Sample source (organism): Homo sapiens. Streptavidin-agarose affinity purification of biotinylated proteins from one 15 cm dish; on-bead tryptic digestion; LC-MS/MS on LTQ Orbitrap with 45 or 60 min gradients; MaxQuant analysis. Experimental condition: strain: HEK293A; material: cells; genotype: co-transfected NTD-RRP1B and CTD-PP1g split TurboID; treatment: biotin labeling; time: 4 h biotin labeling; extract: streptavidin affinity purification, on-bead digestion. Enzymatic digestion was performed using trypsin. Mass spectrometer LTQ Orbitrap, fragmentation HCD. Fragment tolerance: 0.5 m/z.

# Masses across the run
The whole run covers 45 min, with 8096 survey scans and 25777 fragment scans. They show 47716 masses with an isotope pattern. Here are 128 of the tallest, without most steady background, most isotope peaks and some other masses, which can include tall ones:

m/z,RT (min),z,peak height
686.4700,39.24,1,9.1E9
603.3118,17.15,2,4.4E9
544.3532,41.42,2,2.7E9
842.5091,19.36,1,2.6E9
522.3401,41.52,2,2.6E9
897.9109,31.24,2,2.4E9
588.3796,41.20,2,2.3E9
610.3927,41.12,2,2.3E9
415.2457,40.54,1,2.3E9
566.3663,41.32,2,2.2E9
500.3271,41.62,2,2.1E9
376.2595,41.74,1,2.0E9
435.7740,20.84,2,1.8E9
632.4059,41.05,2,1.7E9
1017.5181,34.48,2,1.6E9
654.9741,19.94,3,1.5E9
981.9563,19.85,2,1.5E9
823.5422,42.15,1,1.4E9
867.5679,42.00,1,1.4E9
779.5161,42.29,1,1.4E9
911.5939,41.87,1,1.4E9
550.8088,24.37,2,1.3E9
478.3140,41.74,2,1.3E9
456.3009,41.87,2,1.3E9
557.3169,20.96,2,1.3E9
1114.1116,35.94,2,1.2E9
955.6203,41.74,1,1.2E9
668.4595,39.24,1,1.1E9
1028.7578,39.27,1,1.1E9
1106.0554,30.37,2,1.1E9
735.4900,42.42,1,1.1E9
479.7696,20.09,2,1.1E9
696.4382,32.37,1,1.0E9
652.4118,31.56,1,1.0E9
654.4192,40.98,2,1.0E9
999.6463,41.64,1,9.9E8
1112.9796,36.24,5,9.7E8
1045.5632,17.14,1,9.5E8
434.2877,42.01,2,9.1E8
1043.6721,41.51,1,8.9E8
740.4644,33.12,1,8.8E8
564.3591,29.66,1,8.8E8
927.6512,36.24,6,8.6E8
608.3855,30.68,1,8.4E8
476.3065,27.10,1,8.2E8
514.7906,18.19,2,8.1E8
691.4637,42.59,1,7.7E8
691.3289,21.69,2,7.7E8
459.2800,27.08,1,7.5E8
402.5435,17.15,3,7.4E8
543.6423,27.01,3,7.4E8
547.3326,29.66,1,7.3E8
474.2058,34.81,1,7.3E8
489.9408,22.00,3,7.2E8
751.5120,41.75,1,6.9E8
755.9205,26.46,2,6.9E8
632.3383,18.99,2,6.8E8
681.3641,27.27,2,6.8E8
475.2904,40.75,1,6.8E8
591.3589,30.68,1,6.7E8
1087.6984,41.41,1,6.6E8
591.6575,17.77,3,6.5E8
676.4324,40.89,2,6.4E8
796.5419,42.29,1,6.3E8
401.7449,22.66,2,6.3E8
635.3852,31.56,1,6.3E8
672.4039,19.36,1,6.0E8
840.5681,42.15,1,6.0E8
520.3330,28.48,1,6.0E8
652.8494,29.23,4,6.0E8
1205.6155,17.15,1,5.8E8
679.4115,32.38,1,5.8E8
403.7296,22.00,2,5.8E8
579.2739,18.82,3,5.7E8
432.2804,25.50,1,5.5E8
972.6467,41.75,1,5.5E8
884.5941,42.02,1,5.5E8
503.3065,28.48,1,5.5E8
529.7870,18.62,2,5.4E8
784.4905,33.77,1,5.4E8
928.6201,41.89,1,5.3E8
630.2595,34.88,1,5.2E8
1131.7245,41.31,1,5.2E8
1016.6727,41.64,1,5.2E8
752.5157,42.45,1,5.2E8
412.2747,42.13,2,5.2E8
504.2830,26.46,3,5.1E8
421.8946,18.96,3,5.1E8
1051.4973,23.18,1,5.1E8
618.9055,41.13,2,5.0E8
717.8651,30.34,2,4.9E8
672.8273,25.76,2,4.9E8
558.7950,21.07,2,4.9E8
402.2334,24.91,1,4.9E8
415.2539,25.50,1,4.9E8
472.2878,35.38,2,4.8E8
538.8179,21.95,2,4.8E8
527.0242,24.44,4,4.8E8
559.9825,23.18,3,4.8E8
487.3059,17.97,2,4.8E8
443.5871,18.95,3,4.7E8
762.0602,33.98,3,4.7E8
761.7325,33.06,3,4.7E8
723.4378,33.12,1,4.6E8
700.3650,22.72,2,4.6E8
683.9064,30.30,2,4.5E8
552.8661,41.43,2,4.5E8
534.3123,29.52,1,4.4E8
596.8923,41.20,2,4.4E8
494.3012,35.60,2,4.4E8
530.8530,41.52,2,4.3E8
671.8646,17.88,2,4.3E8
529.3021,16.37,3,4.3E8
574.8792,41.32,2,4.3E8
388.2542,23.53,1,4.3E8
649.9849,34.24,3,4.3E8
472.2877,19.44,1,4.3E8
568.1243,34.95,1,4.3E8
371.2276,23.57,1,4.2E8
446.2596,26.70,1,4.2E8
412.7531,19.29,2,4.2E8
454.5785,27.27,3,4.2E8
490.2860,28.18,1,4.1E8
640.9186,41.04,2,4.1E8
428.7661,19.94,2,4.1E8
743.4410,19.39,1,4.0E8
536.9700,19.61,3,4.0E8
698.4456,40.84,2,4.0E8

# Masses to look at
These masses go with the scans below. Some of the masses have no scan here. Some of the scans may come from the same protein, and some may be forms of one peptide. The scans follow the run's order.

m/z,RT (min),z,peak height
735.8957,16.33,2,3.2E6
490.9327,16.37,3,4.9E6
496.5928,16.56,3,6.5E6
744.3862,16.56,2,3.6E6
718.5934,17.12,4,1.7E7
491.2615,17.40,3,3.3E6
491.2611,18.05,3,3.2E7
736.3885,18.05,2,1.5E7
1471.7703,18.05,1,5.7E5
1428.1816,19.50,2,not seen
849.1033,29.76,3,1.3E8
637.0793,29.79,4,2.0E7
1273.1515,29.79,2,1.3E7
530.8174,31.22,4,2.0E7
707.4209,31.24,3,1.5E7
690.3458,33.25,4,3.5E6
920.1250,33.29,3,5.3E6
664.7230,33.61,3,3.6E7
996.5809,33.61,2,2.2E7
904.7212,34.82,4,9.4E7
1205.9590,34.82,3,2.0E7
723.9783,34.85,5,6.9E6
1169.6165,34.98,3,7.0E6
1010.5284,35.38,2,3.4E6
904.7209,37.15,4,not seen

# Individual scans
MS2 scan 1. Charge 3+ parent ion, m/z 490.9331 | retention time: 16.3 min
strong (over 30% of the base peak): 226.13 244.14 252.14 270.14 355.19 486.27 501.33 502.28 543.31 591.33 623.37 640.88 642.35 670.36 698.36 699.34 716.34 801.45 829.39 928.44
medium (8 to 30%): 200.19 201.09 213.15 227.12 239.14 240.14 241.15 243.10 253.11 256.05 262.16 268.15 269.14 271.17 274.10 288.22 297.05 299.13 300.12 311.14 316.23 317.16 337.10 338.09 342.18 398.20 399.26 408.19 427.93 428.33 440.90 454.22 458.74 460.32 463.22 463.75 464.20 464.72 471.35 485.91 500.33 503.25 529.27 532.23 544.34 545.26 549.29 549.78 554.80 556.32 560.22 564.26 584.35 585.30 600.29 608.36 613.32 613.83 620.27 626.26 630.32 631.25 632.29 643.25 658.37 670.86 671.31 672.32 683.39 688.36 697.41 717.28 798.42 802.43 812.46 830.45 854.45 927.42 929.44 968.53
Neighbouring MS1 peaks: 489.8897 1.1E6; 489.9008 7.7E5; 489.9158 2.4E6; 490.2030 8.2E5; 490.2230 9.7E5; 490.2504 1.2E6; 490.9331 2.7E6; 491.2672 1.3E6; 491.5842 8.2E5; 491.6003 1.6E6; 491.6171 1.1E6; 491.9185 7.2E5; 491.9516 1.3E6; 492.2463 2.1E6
Matched peaks: y2 +PK (244.14), y4 +NQ (486.27), y5 +G (543.31), y6 +V (642.35), y8 +GI (812.46), y12++ (613.32), y13++ +N (670.36), b5 (560.22), b7 +VG (716.34), b8 +I (829.39), b9 +V (928.44), b9++ (464.72), y2-H2O (226.13), y5 isotope (544.34), y6 isotope (643.25), b7 isotope (717.28), b8 isotope (830.45), b9 isotope (929.44)
Ranked matches:
* MNGRTVGIVGNQPK	99%
From: Propionyl-CoA carboxylase beta chain, mitochondrial (PCCB, P05166)

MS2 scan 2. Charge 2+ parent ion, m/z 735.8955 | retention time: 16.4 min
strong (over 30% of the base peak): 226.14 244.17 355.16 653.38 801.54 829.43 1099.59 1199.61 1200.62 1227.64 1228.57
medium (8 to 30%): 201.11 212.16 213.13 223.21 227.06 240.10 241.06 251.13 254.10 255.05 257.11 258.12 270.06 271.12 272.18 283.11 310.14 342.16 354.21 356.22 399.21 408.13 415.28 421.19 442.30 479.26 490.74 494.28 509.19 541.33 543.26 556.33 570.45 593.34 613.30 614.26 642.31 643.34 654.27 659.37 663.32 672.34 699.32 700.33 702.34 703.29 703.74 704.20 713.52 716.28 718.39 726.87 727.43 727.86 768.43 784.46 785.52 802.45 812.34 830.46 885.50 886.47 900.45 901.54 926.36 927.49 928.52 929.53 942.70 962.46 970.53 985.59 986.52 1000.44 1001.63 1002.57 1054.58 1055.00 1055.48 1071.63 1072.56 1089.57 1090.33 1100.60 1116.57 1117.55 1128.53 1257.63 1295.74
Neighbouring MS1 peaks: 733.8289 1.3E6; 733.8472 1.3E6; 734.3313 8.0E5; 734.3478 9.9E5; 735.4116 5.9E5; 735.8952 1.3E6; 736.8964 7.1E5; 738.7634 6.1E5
Same neutral mass as scan 1, in a different charge state and at about the same time. Recurring here: that scan's b7, b8 and y2.
Matched peaks: y2 +PK (244.17), b6 (659.37), b7 +G (716.28), b8 +I (829.43), b10 +VG (985.59), b11 +N (1099.59), b12 +Q (1227.64), y2-H2O (226.14), y3-H2O (354.21), b7-NH3 (699.32), y5 or b5-NH3 (543.26), b6-NH3 or y6 (642.31), y8 or b8-NH3 (812.34), p-H2O++ (726.87), b8 isotope (830.46), b10 isotope (986.52), b11 isotope (1100.60), b12 isotope (1228.57)
Ranked matches:
* MNGRTVGIVGNQPK	99%
From: Propionyl-CoA carboxylase beta chain, mitochondrial (PCCB, P05166)

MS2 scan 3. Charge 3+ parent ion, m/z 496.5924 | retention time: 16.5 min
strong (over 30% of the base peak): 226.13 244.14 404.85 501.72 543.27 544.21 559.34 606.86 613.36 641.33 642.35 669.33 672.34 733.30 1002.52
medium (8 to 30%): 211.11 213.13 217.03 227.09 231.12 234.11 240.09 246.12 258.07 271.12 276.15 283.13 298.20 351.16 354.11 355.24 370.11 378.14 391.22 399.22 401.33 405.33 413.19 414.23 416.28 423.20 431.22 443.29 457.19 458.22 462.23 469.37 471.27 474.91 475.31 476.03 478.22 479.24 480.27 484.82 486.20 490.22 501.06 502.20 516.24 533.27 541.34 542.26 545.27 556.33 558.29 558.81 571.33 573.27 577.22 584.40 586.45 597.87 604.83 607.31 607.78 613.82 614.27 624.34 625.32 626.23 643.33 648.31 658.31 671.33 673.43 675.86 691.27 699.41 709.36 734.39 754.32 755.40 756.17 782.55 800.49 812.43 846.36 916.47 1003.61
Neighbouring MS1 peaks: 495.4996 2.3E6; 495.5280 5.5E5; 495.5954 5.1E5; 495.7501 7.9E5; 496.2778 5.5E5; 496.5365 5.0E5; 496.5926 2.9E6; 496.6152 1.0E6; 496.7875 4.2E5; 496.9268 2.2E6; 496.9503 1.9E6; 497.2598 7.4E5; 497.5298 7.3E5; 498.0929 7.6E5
Relative to scan 1, the neutral mass is about 16.98 Da heavier. Recurring here: scan 1's y2, y4, y5, y6, y8 and y12++. Moved by the same mass: scan 1's b5 to 577.22, b7 to 733.30, b8 to 846.36.
Matched peaks: y2 +PK (244.14), y4 +NQ (486.20), y5 +G (543.27), y6 +V (642.35), y8 +GI (812.43), y12++ (613.36), b5 (577.22), b7 +VG (733.30), b8 +I (846.36), b10 +VG (1002.52), b10++ (501.72), b11++ +N (558.81), y2-H2O (226.13), y6-H2O (624.34), y6-NH3 (625.32), b6-H2O (658.31), b13++ or y13++ (671.33), y5 isotope (544.21), y6 isotope (643.33), b7 isotope (734.39), b10 isotope (1003.61)
Ranked matches:
* M(+15.99)N(+0.98)GRTVGIVGNQPK	90%
* M(+15.99)NGR(+0.98)TVGIVGNQPK	5%
Localization is not certain.
From: Propionyl-CoA carboxylase beta chain, mitochondrial (PCCB, P05166)

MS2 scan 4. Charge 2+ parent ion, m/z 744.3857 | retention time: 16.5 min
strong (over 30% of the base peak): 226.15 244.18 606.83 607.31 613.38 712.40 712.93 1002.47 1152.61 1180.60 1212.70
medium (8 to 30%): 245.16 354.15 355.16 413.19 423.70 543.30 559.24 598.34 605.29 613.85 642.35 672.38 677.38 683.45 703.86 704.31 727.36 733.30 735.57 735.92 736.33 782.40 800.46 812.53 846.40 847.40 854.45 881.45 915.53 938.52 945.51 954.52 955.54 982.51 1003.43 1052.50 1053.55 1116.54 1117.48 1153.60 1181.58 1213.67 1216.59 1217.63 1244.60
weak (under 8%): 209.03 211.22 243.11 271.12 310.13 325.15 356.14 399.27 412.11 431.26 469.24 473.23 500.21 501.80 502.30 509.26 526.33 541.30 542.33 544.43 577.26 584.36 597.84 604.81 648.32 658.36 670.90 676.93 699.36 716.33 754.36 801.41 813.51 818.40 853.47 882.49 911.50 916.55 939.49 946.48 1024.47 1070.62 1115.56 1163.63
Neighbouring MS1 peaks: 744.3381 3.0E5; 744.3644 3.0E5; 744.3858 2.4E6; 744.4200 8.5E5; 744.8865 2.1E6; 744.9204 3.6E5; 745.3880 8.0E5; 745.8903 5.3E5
The same neutral mass as scan 3, in a different charge state and at about the same time. Recurring here: that scan's b7, b8, b10, y2, y5, y6, y8 and y12++.
Matched peaks: y2 +PK (244.18), y5 +GNQ (543.30), y6 +V (642.35), y8 +GI (812.53), y9 +V (911.50), y12++ +GRT (613.38), y13++ +N(+0.98) (670.90), b5 (577.26), b7 +VG (733.30), b8 +I (846.40), b8++ (423.70), b9 +V (945.51), b10 +G (1002.47), b11 +N (1116.54), b12 +Q (1244.60), y2-H2O (226.15), y3-H2O (354.15), y3-NH3 (355.16), y4-NH3 (469.24), y5-NH3 (526.33), b5-H2O (559.24), b6-H2O (658.36), b7-NH3 (716.33), a6 (648.32), a8 (818.40), a12 (1216.59), p-H2O++ (735.57), y3-NH3 isotope (356.14), y5 isotope (544.43), y8 isotope (813.51), b8 isotope (847.40), b9 isotope (946.48), b10 isotope (1003.43), b11 isotope (1117.48)
Ranked matches:
* M(+15.99)N(+0.98)GRTVGIVGNQPK	90%
From: Propionyl-CoA carboxylase beta chain, mitochondrial (PCCB, P05166)

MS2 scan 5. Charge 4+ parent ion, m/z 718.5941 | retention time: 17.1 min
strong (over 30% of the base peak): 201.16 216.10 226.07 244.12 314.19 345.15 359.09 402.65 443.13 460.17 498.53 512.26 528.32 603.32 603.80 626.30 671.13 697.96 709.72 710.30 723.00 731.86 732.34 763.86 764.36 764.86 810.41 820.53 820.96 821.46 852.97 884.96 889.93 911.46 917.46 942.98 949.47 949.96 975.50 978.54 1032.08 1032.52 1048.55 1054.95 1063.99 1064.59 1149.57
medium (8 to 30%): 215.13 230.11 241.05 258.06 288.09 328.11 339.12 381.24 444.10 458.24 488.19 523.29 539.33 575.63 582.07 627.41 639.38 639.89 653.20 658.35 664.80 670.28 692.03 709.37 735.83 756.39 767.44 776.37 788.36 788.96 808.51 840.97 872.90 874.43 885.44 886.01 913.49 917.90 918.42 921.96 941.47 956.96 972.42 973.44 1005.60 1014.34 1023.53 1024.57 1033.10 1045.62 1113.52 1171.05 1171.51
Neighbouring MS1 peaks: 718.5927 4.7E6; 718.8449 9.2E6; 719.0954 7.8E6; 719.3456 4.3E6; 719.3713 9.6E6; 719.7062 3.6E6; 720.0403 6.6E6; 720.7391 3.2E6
Matched peaks: y5 (539.33), y6 +S (626.30), y8 +TM(+15.99) (874.43), y9 +T (975.50), y14++ (735.83), y15++ +G (763.86), y16++ +L (820.53), y17++ +E (884.96), y18++ +E (949.96), y20++ +TQ (1063.99), y21++ +V (1113.52), y22++ +D (1171.51), b3 +SVT (288.09), y7-NH3 (756.39), y6 isotope (627.41)
Ranked matches:
* SVTNEDVTQEELGGAKTHTTM(+15.99)SGVAHR	99%
From: Propionyl-CoA carboxylase beta chain, mitochondrial (PCCB, P05166)

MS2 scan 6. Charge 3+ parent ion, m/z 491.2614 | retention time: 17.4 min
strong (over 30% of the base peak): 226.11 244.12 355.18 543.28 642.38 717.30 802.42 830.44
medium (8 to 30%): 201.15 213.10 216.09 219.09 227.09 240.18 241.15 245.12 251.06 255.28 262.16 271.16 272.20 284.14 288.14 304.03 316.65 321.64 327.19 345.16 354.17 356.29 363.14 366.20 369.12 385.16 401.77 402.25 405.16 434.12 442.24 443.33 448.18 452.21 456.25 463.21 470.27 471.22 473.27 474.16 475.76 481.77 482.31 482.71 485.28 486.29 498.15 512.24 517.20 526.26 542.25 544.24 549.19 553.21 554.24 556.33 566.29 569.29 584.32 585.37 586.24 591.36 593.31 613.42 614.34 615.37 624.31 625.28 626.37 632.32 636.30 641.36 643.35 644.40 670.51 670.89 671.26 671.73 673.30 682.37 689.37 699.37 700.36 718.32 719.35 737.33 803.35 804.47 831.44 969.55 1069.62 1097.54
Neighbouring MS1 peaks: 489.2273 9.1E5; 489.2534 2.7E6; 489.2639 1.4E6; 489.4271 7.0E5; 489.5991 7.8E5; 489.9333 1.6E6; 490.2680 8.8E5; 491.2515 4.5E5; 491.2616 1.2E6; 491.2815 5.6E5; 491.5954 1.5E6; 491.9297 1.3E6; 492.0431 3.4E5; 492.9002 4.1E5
Against scan 1, this peptide measures about 0.98 Da heavier. Shared peaks include scan 1's y2, y4, y5, y6 and y12++.
Matched peaks: y2 +PK (244.12), y4 +NQ (486.29), y5 +G (543.28), y6 +V (642.38), y12++ (613.42), y13++ +N(+0.98) (670.89), b3 +MN(+0.98)G (304.03), b7 (717.30), b8 +I (830.44), y2-H2O (226.11), y3-H2O (354.17), y3-NH3 (355.18), y5-NH3 (526.26), y6-H2O (624.31), a2 (219.09), y9++ or b9-H2O++ (456.25), y6 isotope (643.35), b7 isotope (718.32), b8 isotope (831.44)
Ranked matches:
* MN(+0.98)GRTVGIVGNQPK	80%
* MNGR(+0.98)TVGIVGNQPK	5%
Localization is not certain.
From: Propionyl-CoA carboxylase beta chain, mitochondrial (PCCB, P05166)

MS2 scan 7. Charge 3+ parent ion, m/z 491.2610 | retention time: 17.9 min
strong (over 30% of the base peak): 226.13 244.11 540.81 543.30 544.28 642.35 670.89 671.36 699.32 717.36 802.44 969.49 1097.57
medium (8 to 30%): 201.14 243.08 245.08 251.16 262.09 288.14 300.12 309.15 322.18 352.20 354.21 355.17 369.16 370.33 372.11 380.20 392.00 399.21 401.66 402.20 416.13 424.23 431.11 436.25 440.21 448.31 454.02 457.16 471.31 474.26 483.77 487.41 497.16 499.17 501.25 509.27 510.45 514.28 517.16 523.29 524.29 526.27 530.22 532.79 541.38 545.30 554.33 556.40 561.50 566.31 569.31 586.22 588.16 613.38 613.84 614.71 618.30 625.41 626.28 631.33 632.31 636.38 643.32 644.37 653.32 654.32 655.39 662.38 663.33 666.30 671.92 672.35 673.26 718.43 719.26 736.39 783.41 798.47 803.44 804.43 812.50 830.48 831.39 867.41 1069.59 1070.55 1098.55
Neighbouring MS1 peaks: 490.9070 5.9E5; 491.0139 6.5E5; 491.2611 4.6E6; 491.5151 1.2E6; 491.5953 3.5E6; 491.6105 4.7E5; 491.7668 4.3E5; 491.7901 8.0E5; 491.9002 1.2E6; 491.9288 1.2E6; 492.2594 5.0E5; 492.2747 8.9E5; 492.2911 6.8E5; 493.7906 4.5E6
Against scan 1, the neutral mass is about 0.98 Da heavier. Shared peaks include scan 1's y2, y5, y6, y8 and y12++.
Matched peaks: y2 +PK (244.11), y5 +GNQ (543.30), y6 +V (642.35), y8 +GI (812.50), y12++ (613.38), y13++ +N(+0.98) (671.36), b7 (717.36), b8 +I (830.48), y2-H2O (226.13), y3-H2O (354.21), y3-NH3 (355.17), y5-NH3 (526.27), b7-H2O (699.32), y5 isotope (544.28), b7 isotope (718.43)
Ranked matches:
* MN(+0.98)GRTVGIVGNQPK	90%
From: Propionyl-CoA carboxylase beta chain, mitochondrial (PCCB, P05166)

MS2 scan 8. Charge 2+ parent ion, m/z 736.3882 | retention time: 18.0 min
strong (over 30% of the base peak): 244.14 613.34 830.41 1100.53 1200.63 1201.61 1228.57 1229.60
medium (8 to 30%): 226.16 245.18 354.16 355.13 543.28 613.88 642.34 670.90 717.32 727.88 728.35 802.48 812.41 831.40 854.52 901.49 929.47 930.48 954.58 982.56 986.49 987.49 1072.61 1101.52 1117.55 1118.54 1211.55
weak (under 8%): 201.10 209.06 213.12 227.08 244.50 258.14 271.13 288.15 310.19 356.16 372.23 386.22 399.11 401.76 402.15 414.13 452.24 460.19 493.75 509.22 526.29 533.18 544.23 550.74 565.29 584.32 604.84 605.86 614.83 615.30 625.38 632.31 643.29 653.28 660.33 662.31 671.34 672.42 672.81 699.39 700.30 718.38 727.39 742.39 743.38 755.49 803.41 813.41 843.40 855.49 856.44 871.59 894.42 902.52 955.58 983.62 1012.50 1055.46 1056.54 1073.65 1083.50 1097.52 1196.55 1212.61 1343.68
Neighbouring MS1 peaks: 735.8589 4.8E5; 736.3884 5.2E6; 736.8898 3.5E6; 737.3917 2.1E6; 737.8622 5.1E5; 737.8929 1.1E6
The same neutral mass as scan 7, in a different charge state and at about the same time. The peaks in common include scan 7's b7, b8, y2, y5, y6, y8, y12++ and y13++.
Matched peaks: y2 +PK (244.14), y3 +Q (372.23), y5 +GN (543.28), y6 +V (642.34), y7 +I (755.49), y8 +G (812.41), y10 +TV (1012.50), y12++ +GR (613.34), y13++ +N(+0.98) (670.90), b4 (460.19), b6 +TV (660.33), b7 +G (717.32), b8 +I (830.41), b9 +V (929.47), b10 +G (986.49), b11 +N (1100.53), b12 +Q (1228.57), y2-H2O (226.16), y3-H2O (354.16), y3-NH3 (355.13), y5-NH3 (526.29), y6-NH3 (625.38), b7-H2O (699.39), b7-NH3 (700.30), b11-NH3 (1083.50), b12-NH3 (1211.55), a5 (533.18), a6 (632.31), a9 (901.49), a12 (1200.63), p-H2O++ (727.39), p-NH3++ (728.35), y3-NH3 isotope (356.16), b7 isotope (718.38), b8 isotope (831.40), b9 isotope (930.48), b10 isotope (987.49), b11 isotope (1101.52), b12-NH3 isotope (1212.61), b12 isotope (1229.60)
Ranked matches:
* MN(+0.98)GRTVGIVGNQPK	98%
From: Propionyl-CoA carboxylase beta chain, mitochondrial (PCCB, P05166)

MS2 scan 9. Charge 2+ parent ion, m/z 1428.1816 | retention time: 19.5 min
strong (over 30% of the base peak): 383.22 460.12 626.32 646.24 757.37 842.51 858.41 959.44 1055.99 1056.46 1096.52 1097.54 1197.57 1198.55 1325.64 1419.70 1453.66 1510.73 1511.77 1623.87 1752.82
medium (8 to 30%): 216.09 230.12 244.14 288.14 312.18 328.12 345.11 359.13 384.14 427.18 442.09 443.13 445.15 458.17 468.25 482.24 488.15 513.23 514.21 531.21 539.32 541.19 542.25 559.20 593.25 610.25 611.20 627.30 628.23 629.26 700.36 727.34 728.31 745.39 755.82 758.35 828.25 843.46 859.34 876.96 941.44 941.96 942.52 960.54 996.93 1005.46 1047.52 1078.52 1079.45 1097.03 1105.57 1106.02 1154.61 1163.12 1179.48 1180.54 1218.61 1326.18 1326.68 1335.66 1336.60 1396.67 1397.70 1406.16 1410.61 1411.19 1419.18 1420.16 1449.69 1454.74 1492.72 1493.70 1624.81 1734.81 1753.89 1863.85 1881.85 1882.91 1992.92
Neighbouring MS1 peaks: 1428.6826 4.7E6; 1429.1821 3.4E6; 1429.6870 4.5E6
Relative to scan 5, the neutral mass is about 16.00 Da lighter. Recurring here: that scan's b3, y5 and y6. Shifted by that mass, divided by the ion's charge: that scan's y8 to 858.41, y9 to 959.44, y15++ to 755.82, y17++ to 876.96, y20++ to 1055.99.
Matched peaks: y2 +HR (312.18), y3 +A (383.22), y4 +V (482.24), y5 +G (539.32), y6 +S (626.32), y7 +M (757.37), y8 +T (858.41), y9 +T (959.44), y10 +H (1096.52), y11 +T (1197.57), y12 +K (1325.64), y13 +A (1396.67), y14 +G (1453.66), y15 +G (1510.73), y15++ (755.82), y16 +L (1623.87), y17 +E (1752.82), y17++ (876.96), y18 +E (1881.85), y19++ +Q (1005.46), y20++ +T (1055.99), y21++ +V (1105.57), y22++ +D (1163.12), b3 +SVT (288.14), b5 +NE (531.21), b6 +D (646.24), b7 +V (745.39), y10-H2O (1078.52), y10-NH3 (1079.45), y11-NH3 (1180.54), y15-H2O (1492.72), y15-NH3 (1493.70), y18-H2O (1863.85), y19-NH3 (1992.92), b5-H2O (513.23), b6-H2O (628.23), b7-H2O (727.34), y9-H2O or y18++ (941.44), p-H2O++ (1419.18), y6 isotope (627.30), y7 isotope (758.35), y8 isotope (859.34), y9 isotope (960.54), y11 isotope (1198.55), y14 isotope (1454.74), y15 isotope (1511.77), y16 isotope (1624.81), y17 isotope (1753.89), y18 isotope (1882.91)
Ranked matches:
* SVTNEDVTQEELGGAKTHTTMSGVAHR	99%
From: Propionyl-CoA carboxylase beta chain, mitochondrial (PCCB, P05166)

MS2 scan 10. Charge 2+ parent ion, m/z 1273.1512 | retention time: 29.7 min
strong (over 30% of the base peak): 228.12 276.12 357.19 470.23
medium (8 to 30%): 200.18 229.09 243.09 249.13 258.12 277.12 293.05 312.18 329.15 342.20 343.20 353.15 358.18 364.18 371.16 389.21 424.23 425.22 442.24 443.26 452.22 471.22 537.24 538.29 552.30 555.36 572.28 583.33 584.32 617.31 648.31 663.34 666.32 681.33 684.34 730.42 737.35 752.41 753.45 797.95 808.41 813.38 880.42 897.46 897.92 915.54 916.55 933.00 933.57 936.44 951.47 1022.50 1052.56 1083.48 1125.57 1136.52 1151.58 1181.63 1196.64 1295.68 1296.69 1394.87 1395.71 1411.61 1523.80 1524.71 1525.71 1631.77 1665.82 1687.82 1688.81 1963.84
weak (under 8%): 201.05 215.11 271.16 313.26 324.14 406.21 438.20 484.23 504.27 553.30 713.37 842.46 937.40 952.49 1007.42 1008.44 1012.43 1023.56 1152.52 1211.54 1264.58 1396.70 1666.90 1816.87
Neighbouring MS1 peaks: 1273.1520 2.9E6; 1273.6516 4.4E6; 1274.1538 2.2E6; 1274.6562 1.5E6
Matched peaks: y2 +EK (276.12), y3 +I (389.21), y4 +Y (552.30), y5 +E (681.33), y6 +A (752.41), y7 +Q (880.42), y8 +A (951.47), y9 +A (1022.50), y10 +E (1151.58), y15 (1687.82), b3 +GAV (228.12), b4 +E (357.19), b5 +I (470.23), b6 +I (583.33), b7 +F (730.42), b9 +KG (915.54), b10 +H (1052.56), b11 +E (1181.63), b12 +N (1295.68), b12++ (648.31), b13 +V (1394.87), b14 +E (1523.80), b15++ +A (797.95), b16 +A (1665.82), b18++ +QA (933.00), y2-H2O (258.12), y5-H2O (663.34), b5-H2O (452.22), b7-NH3 (713.37), b9-H2O (897.46), a3 (200.18), a4 (329.15), a5 (442.24), a6 (555.36), b4 isotope (358.18), b5 isotope (471.22), y4 isotope (553.30), b6 isotope (584.32), y6 isotope (753.45), b9 isotope (916.55), y8 isotope (952.49), y10 isotope (1152.52), b14 isotope (1524.71), b16 isotope (1666.90), y15 isotope (1688.81)
Ranked matches:
* GAVEIIFKGHENVEAAQAEYIEK	99%
From: Propionyl-CoA carboxylase beta chain, mitochondrial (PCCB, P05166)

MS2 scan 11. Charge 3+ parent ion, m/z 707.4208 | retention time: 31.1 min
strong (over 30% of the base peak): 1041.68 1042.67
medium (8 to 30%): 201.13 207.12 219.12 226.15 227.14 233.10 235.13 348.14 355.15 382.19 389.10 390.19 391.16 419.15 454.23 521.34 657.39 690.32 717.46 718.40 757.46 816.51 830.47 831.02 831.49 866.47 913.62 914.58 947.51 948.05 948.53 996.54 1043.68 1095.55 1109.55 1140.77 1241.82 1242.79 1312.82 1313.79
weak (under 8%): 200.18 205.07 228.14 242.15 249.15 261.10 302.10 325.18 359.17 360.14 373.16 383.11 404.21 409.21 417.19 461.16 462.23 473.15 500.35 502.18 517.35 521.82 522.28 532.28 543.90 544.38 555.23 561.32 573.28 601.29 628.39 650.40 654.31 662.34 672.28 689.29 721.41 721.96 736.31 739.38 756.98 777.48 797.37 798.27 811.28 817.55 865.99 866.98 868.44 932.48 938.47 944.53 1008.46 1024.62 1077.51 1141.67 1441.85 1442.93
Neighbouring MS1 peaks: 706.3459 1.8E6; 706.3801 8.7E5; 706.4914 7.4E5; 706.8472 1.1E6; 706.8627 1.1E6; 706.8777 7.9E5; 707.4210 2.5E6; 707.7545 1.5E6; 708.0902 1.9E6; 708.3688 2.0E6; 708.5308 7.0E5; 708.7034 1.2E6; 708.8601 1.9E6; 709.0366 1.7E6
Matched peaks: y3 +TRK (404.21), y4 +I (517.35), y6 +TV (717.46), y7 +V (816.51), y8 +K (944.53), y9 +P (1041.68), y9++ (521.34), y9+++ (348.14), y10 +V (1140.77), y11 +T (1241.82), y12 +A (1312.82), y12++ (657.39), y13 +E (1441.85), y13++ (721.41), y14++ +A (757.46), y15++ +F (830.47), y16++ +A (866.47), y17++ +Y (947.51), b2 +LL (227.14), b3 +Y (390.19), y4-NH3 (500.35), y9-NH3 (1024.62), y6 isotope (718.40), y7 isotope (817.55), y9 isotope (1042.67), y10 isotope (1141.67), y11 isotope (1242.79), y12 isotope (1313.79)
Ranked matches:
* LLYAFAEATVPKVTVITRK	99%
From: Propionyl-CoA carboxylase beta chain, mitochondrial (PCCB, P05166)

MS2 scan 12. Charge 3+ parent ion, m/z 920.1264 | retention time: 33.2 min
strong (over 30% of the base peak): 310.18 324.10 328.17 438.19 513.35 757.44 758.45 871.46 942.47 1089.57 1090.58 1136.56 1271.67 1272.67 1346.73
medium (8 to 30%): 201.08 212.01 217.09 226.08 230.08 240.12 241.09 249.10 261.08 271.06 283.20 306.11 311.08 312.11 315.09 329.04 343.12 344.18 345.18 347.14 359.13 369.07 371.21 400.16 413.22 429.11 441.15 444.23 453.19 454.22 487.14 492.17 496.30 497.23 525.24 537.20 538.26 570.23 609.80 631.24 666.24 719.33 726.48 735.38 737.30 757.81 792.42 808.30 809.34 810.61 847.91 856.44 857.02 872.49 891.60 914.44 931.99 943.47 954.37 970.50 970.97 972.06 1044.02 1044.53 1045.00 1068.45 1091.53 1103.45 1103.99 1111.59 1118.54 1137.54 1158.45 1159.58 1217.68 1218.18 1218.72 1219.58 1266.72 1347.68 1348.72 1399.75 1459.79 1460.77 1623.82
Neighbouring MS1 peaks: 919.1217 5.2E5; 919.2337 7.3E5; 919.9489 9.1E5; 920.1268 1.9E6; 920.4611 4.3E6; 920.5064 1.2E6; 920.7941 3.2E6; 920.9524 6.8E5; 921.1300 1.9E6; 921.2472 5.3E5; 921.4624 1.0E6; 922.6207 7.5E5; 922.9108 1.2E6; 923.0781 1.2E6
Matched peaks: y3 +AVR (345.18), y5 +PA (513.35), y7 +PF (757.44), y8 +N (871.46), y9 +A (942.47), y10 +F (1089.57), y11 +K (1217.68), y12 +E (1346.73), y13 +I (1459.79), y20++ (1111.59), y22++ +NV (1218.18), b3 +GHE (324.10), b4 +N (438.19), b5 +V (537.20), b6 +E (666.24), b7 +A (737.30), b8 +A (808.30), b11 +QAE (1136.56), y3-NH3 (328.17), y5-NH3 (496.30), b3-H2O (306.11), b7-H2O (719.33), p-H2O+++ (914.44), y8 isotope (872.49), y9 isotope (943.47), y10 isotope (1090.58), b11 isotope (1137.54), y12 isotope (1347.68)
Ranked matches:
* GHENVEAAQAEYIEKFANPFPAAVR	99%
From: Propionyl-CoA carboxylase beta chain, mitochondrial (PCCB, P05166)

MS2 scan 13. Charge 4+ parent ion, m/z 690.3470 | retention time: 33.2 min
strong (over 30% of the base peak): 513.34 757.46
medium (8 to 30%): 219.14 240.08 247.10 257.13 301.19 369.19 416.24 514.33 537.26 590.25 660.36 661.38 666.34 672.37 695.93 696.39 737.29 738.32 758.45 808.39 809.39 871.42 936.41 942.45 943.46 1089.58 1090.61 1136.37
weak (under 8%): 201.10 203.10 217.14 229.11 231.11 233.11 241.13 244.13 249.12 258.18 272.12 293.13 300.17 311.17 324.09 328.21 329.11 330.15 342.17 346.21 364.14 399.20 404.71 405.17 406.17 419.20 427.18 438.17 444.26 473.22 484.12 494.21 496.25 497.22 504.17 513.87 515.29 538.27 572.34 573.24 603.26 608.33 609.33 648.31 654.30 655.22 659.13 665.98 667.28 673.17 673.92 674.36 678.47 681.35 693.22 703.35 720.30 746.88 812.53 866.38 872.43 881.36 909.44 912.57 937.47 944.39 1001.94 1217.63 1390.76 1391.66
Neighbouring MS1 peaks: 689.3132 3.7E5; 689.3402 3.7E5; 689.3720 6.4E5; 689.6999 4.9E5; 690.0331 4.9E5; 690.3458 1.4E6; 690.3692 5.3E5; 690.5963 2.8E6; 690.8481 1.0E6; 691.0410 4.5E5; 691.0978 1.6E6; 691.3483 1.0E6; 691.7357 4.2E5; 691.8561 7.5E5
Same neutral mass as scan 12, in a different charge state and at about the same time. Recurring here: that scan's b8, b11, y5, y7, y8, y9, y10 and y11.
Matched peaks: y4 (416.24), y5 +P (513.34), y6 +F (660.36), y7 +P (757.46), y8 +N (871.42), y9 +A (942.45), y10 +F (1089.58), y11 +K (1217.63), y12++ +E (673.92), b3 +GHE (324.09), b4 +N (438.17), b5 +V (537.26), b6 +E (666.34), b7 +A (737.29), b7++ (369.19), b8 +A (808.39), b8++ (404.71), b9 +Q (936.41), b11 +AE (1136.37), y3-NH3 (328.21), y4-NH3 (399.20), y5-NH3 (496.25), b6-H2O (648.31), b7-NH3 (720.30), y2-NH3 or y5++ (257.13), b5 isotope (538.27), b6 isotope (667.28), b7 isotope (738.32), y7 isotope (758.45), b8 isotope (809.39), y8 isotope (872.43), b9 isotope (937.47), y9 isotope (943.46), y10 isotope (1090.61)
Ranked matches:
* GHENVEAAQAEYIEKFANPFPAAVR	99%
From: Propionyl-CoA carboxylase beta chain, mitochondrial (PCCB, P05166)

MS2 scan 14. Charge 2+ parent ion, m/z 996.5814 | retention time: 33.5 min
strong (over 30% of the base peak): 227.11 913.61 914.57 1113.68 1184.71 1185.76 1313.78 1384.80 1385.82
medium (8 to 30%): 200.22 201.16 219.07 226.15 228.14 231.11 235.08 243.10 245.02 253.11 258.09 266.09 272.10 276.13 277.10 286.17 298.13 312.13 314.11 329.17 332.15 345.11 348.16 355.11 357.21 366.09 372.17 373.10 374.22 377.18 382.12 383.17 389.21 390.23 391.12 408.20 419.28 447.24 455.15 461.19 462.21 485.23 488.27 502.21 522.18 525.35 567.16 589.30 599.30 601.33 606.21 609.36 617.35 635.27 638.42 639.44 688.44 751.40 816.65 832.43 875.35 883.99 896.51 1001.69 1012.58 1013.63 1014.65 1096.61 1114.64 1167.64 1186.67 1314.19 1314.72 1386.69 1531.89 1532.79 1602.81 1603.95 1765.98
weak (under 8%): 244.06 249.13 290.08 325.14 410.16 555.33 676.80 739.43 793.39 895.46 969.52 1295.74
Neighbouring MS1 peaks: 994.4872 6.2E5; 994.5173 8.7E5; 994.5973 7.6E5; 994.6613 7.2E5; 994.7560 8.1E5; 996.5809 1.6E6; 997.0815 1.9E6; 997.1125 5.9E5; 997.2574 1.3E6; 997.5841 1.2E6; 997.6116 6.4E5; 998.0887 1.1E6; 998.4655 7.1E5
Against scan 11, the neutral mass is about 128.09 Da lighter. Recurring here: that scan's b2 and b3. Shifted by that mass: that scan's y3 to 276.13 (y2 here), y4 to 389.21 (y3 here), y6 to 589.30 (y5 here), y7 to 688.44 (y6 here), y8 to 816.65 (y7 here).
Matched peaks: y2 +TR (276.13), y3 +I (389.21), y4 +V (488.27), y5 +T (589.30), y6 +V (688.44), y7 +K (816.65), y8 +P (913.61), y9 +V (1012.58), y10 +T (1113.68), y11 +A (1184.71), y12 +E (1313.78), y13 +A (1384.80), y14 +F (1531.89), y15 +A (1602.81), y16 +Y (1765.98), b2 +LL (227.11), b3 +Y (390.23), b4 +A (461.19), b15 (1603.95), y2-H2O (258.09), y8-H2O (895.46), y8-NH3 (896.51), y10-NH3 (1096.61), y11-NH3 (1167.64), y12-H2O (1295.74), b13-H2O (1385.82), b3-H2O or y3-NH3 (372.17), y8 isotope (914.57), y9 isotope (1013.63), y10 isotope (1114.64), b13-H2O isotope (1386.69), y14 isotope (1532.79)
Ranked matches:
* LLYAFAEATVPKVTVITR	99%
From: Propionyl-CoA carboxylase beta chain, mitochondrial (PCCB, P05166)

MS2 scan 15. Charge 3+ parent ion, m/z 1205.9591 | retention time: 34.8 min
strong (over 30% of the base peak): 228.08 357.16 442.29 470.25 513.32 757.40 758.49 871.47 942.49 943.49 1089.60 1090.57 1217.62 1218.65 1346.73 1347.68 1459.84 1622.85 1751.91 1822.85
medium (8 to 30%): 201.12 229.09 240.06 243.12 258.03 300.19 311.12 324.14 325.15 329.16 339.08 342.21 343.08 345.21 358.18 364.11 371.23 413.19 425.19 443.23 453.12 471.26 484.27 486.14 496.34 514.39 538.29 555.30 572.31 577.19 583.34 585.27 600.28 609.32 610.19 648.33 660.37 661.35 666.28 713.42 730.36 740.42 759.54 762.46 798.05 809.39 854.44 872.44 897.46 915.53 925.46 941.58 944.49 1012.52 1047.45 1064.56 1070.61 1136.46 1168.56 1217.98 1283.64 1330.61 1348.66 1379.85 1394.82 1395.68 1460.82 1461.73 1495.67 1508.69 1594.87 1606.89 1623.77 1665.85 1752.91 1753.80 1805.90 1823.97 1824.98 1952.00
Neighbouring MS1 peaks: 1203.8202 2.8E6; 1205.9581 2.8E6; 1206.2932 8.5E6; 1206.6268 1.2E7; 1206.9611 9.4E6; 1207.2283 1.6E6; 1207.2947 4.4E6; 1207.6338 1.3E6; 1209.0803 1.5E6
Against scan 13, the neutral mass is about 857.50 Da heavier. Shared peaks include scan 13's y5, y6, y7, y8, y9, y10 and y11. Moved by the same mass, divided by the ion's charge: that scan's b5 to 1394.82 (b13 here), b7 to 1594.87 (b15 here), b7++ to 798.05 (b15++ here), b8 to 1665.85 (b16 here).
Matched peaks: y3 +AVR (345.21), y5 +PA (513.32), y6 +F (660.37), y7 +P (757.40), y8 +N (871.47), y9 +A (942.49), y10 +F (1089.60), y11 +K (1217.62), y11++ (609.32), y12 +E (1346.73), y13 +I (1459.84), y14 +Y (1622.85), y15 +E (1751.91), y16 +A (1822.85), y22++ (1217.98), y25++ +GHE (1379.85), b3 +GAV (228.08), b4 +E (357.16), b5 +I (470.25), b6 +I (583.34), b7 +F (730.36), b9 +KG (915.53), b12++ +HEN (648.33), b13 +V (1394.82), b14++ +E (762.46), b15 +A (1594.87), b15++ (798.05), b16 +A (1665.85), y7-NH3 (740.42), y8-NH3 (854.44), y9-NH3 (925.46), y16-NH3 (1805.90), b4-H2O (339.08), a4 (329.16), a5 (442.29), a6 (555.30), b17++ or b9-H2O (897.46), b4 isotope (358.18), b5 isotope (471.26), y5 isotope (514.39), y7 isotope (758.49), y8 isotope (872.44), y10 isotope (1090.57), y12 isotope (1347.68), y13 isotope (1460.82), y14 isotope (1623.77), y15 isotope (1752.91), y16 isotope (1823.97)
Ranked matches:
* GAVEIIFKGHENVEAAQAEYIEKFANPFPAAVR	98%
From: Propionyl-CoA carboxylase beta chain, mitochondrial (PCCB, P05166)

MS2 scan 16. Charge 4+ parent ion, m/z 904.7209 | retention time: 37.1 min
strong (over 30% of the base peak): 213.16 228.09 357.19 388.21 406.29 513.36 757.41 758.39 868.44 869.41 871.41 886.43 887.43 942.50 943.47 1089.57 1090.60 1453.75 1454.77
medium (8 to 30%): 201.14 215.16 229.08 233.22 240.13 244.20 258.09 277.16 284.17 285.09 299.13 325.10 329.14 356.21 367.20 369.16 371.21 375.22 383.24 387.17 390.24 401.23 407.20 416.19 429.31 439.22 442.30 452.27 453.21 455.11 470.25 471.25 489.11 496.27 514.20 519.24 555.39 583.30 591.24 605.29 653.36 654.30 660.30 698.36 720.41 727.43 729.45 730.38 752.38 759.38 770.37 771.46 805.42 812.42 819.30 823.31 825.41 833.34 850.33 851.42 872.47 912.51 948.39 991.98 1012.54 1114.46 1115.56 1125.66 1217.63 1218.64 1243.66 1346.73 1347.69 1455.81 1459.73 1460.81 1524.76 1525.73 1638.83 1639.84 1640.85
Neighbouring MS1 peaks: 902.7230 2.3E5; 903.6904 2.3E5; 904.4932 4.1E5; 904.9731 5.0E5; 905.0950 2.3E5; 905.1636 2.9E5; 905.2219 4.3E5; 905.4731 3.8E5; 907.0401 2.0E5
Same neutral mass as scan 15, at another charge, but 2 min later. Recurring here: that scan's y6, y7, y8, y9, y10, y11, y12 and y13.
Matched peaks: y4 (416.19), y5 +P (513.36), y6 +F (660.30), y7 +P (757.41), y8 +N (871.41), y9 +A (942.50), y10 +F (1089.57), y11 +K (1217.63), y12 +E (1346.73), y13 +I (1459.73), b3 +GAV (228.09), b4 +E (357.19), b5 +I (470.25), b6 +I (583.30), b7 +F (730.38), b16++ (833.34), y5-NH3 (496.27), b5-H2O (452.27), a4 (329.14), a5 (442.30), y19+++ or b13++ (698.36), y5 isotope (514.20), y7 isotope (758.39), y8 isotope (872.47), y9 isotope (943.47), y10 isotope (1090.60), y11 isotope (1218.64), y12 isotope (1347.69), y13 isotope (1460.81)
Ranked matches:
* GAVEIIFKGHENVEAAQAEYIEKFANPFPAAVR	99%
From: Propionyl-CoA carboxylase beta chain, mitochondrial (PCCB, P05166)

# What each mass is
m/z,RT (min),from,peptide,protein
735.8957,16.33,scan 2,MNGRTVGIVGNQPK,PCCB
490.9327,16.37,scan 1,MNGRTVGIVGNQPK,PCCB
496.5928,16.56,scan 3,M(+15.99)N(+0.98)GRTVGIVGNQPK (site uncertain),PCCB
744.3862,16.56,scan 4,M(+15.99)N(+0.98)GRTVGIVGNQPK,PCCB
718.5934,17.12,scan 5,SVTNEDVTQEELGGAKTHTTM(+15.99)SGVAHR,PCCB
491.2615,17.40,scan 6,MN(+0.98)GRTVGIVGNQPK (site uncertain),PCCB
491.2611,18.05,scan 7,MN(+0.98)GRTVGIVGNQPK,PCCB
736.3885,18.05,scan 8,MN(+0.98)GRTVGIVGNQPK,PCCB
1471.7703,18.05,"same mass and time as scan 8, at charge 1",MN(+0.98)GRTVGIVGNQPK,PCCB
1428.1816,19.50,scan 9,SVTNEDVTQEELGGAKTHTTMSGVAHR,PCCB
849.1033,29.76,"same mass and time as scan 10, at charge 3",GAVEIIFKGHENVEAAQAEYIEK,PCCB
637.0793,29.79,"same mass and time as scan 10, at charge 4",GAVEIIFKGHENVEAAQAEYIEK,PCCB
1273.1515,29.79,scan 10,GAVEIIFKGHENVEAAQAEYIEK,PCCB
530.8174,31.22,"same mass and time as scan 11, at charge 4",LLYAFAEATVPKVTVITRK,PCCB
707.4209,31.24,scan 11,LLYAFAEATVPKVTVITRK,PCCB
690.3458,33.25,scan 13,GHENVEAAQAEYIEKFANPFPAAVR,PCCB
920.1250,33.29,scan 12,GHENVEAAQAEYIEKFANPFPAAVR,PCCB
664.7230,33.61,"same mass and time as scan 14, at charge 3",LLYAFAEATVPKVTVITR,PCCB
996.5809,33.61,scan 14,LLYAFAEATVPKVTVITR,PCCB
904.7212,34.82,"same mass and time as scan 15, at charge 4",GAVEIIFKGHENVEAAQAEYIEKFANPFPAAVR,PCCB
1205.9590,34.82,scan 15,GAVEIIFKGHENVEAAQAEYIEKFANPFPAAVR,PCCB
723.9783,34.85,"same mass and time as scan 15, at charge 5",GAVEIIFKGHENVEAAQAEYIEKFANPFPAAVR,PCCB
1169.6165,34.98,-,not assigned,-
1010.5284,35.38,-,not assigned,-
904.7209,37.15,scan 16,GAVEIIFKGHENVEAAQAEYIEKFANPFPAAVR,PCCB

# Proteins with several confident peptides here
- Scans 1, 2, 3, 4, 5, 6, 7, 8, 9, 10, 11, 12, 13, 14, 15 and 16: 7 peptides of Propionyl-CoA carboxylase beta chain, mitochondrial (PCCB, P05166). These scans cover residues 233-259, 347-360, 415-433 and 467-499 of its 539 residues.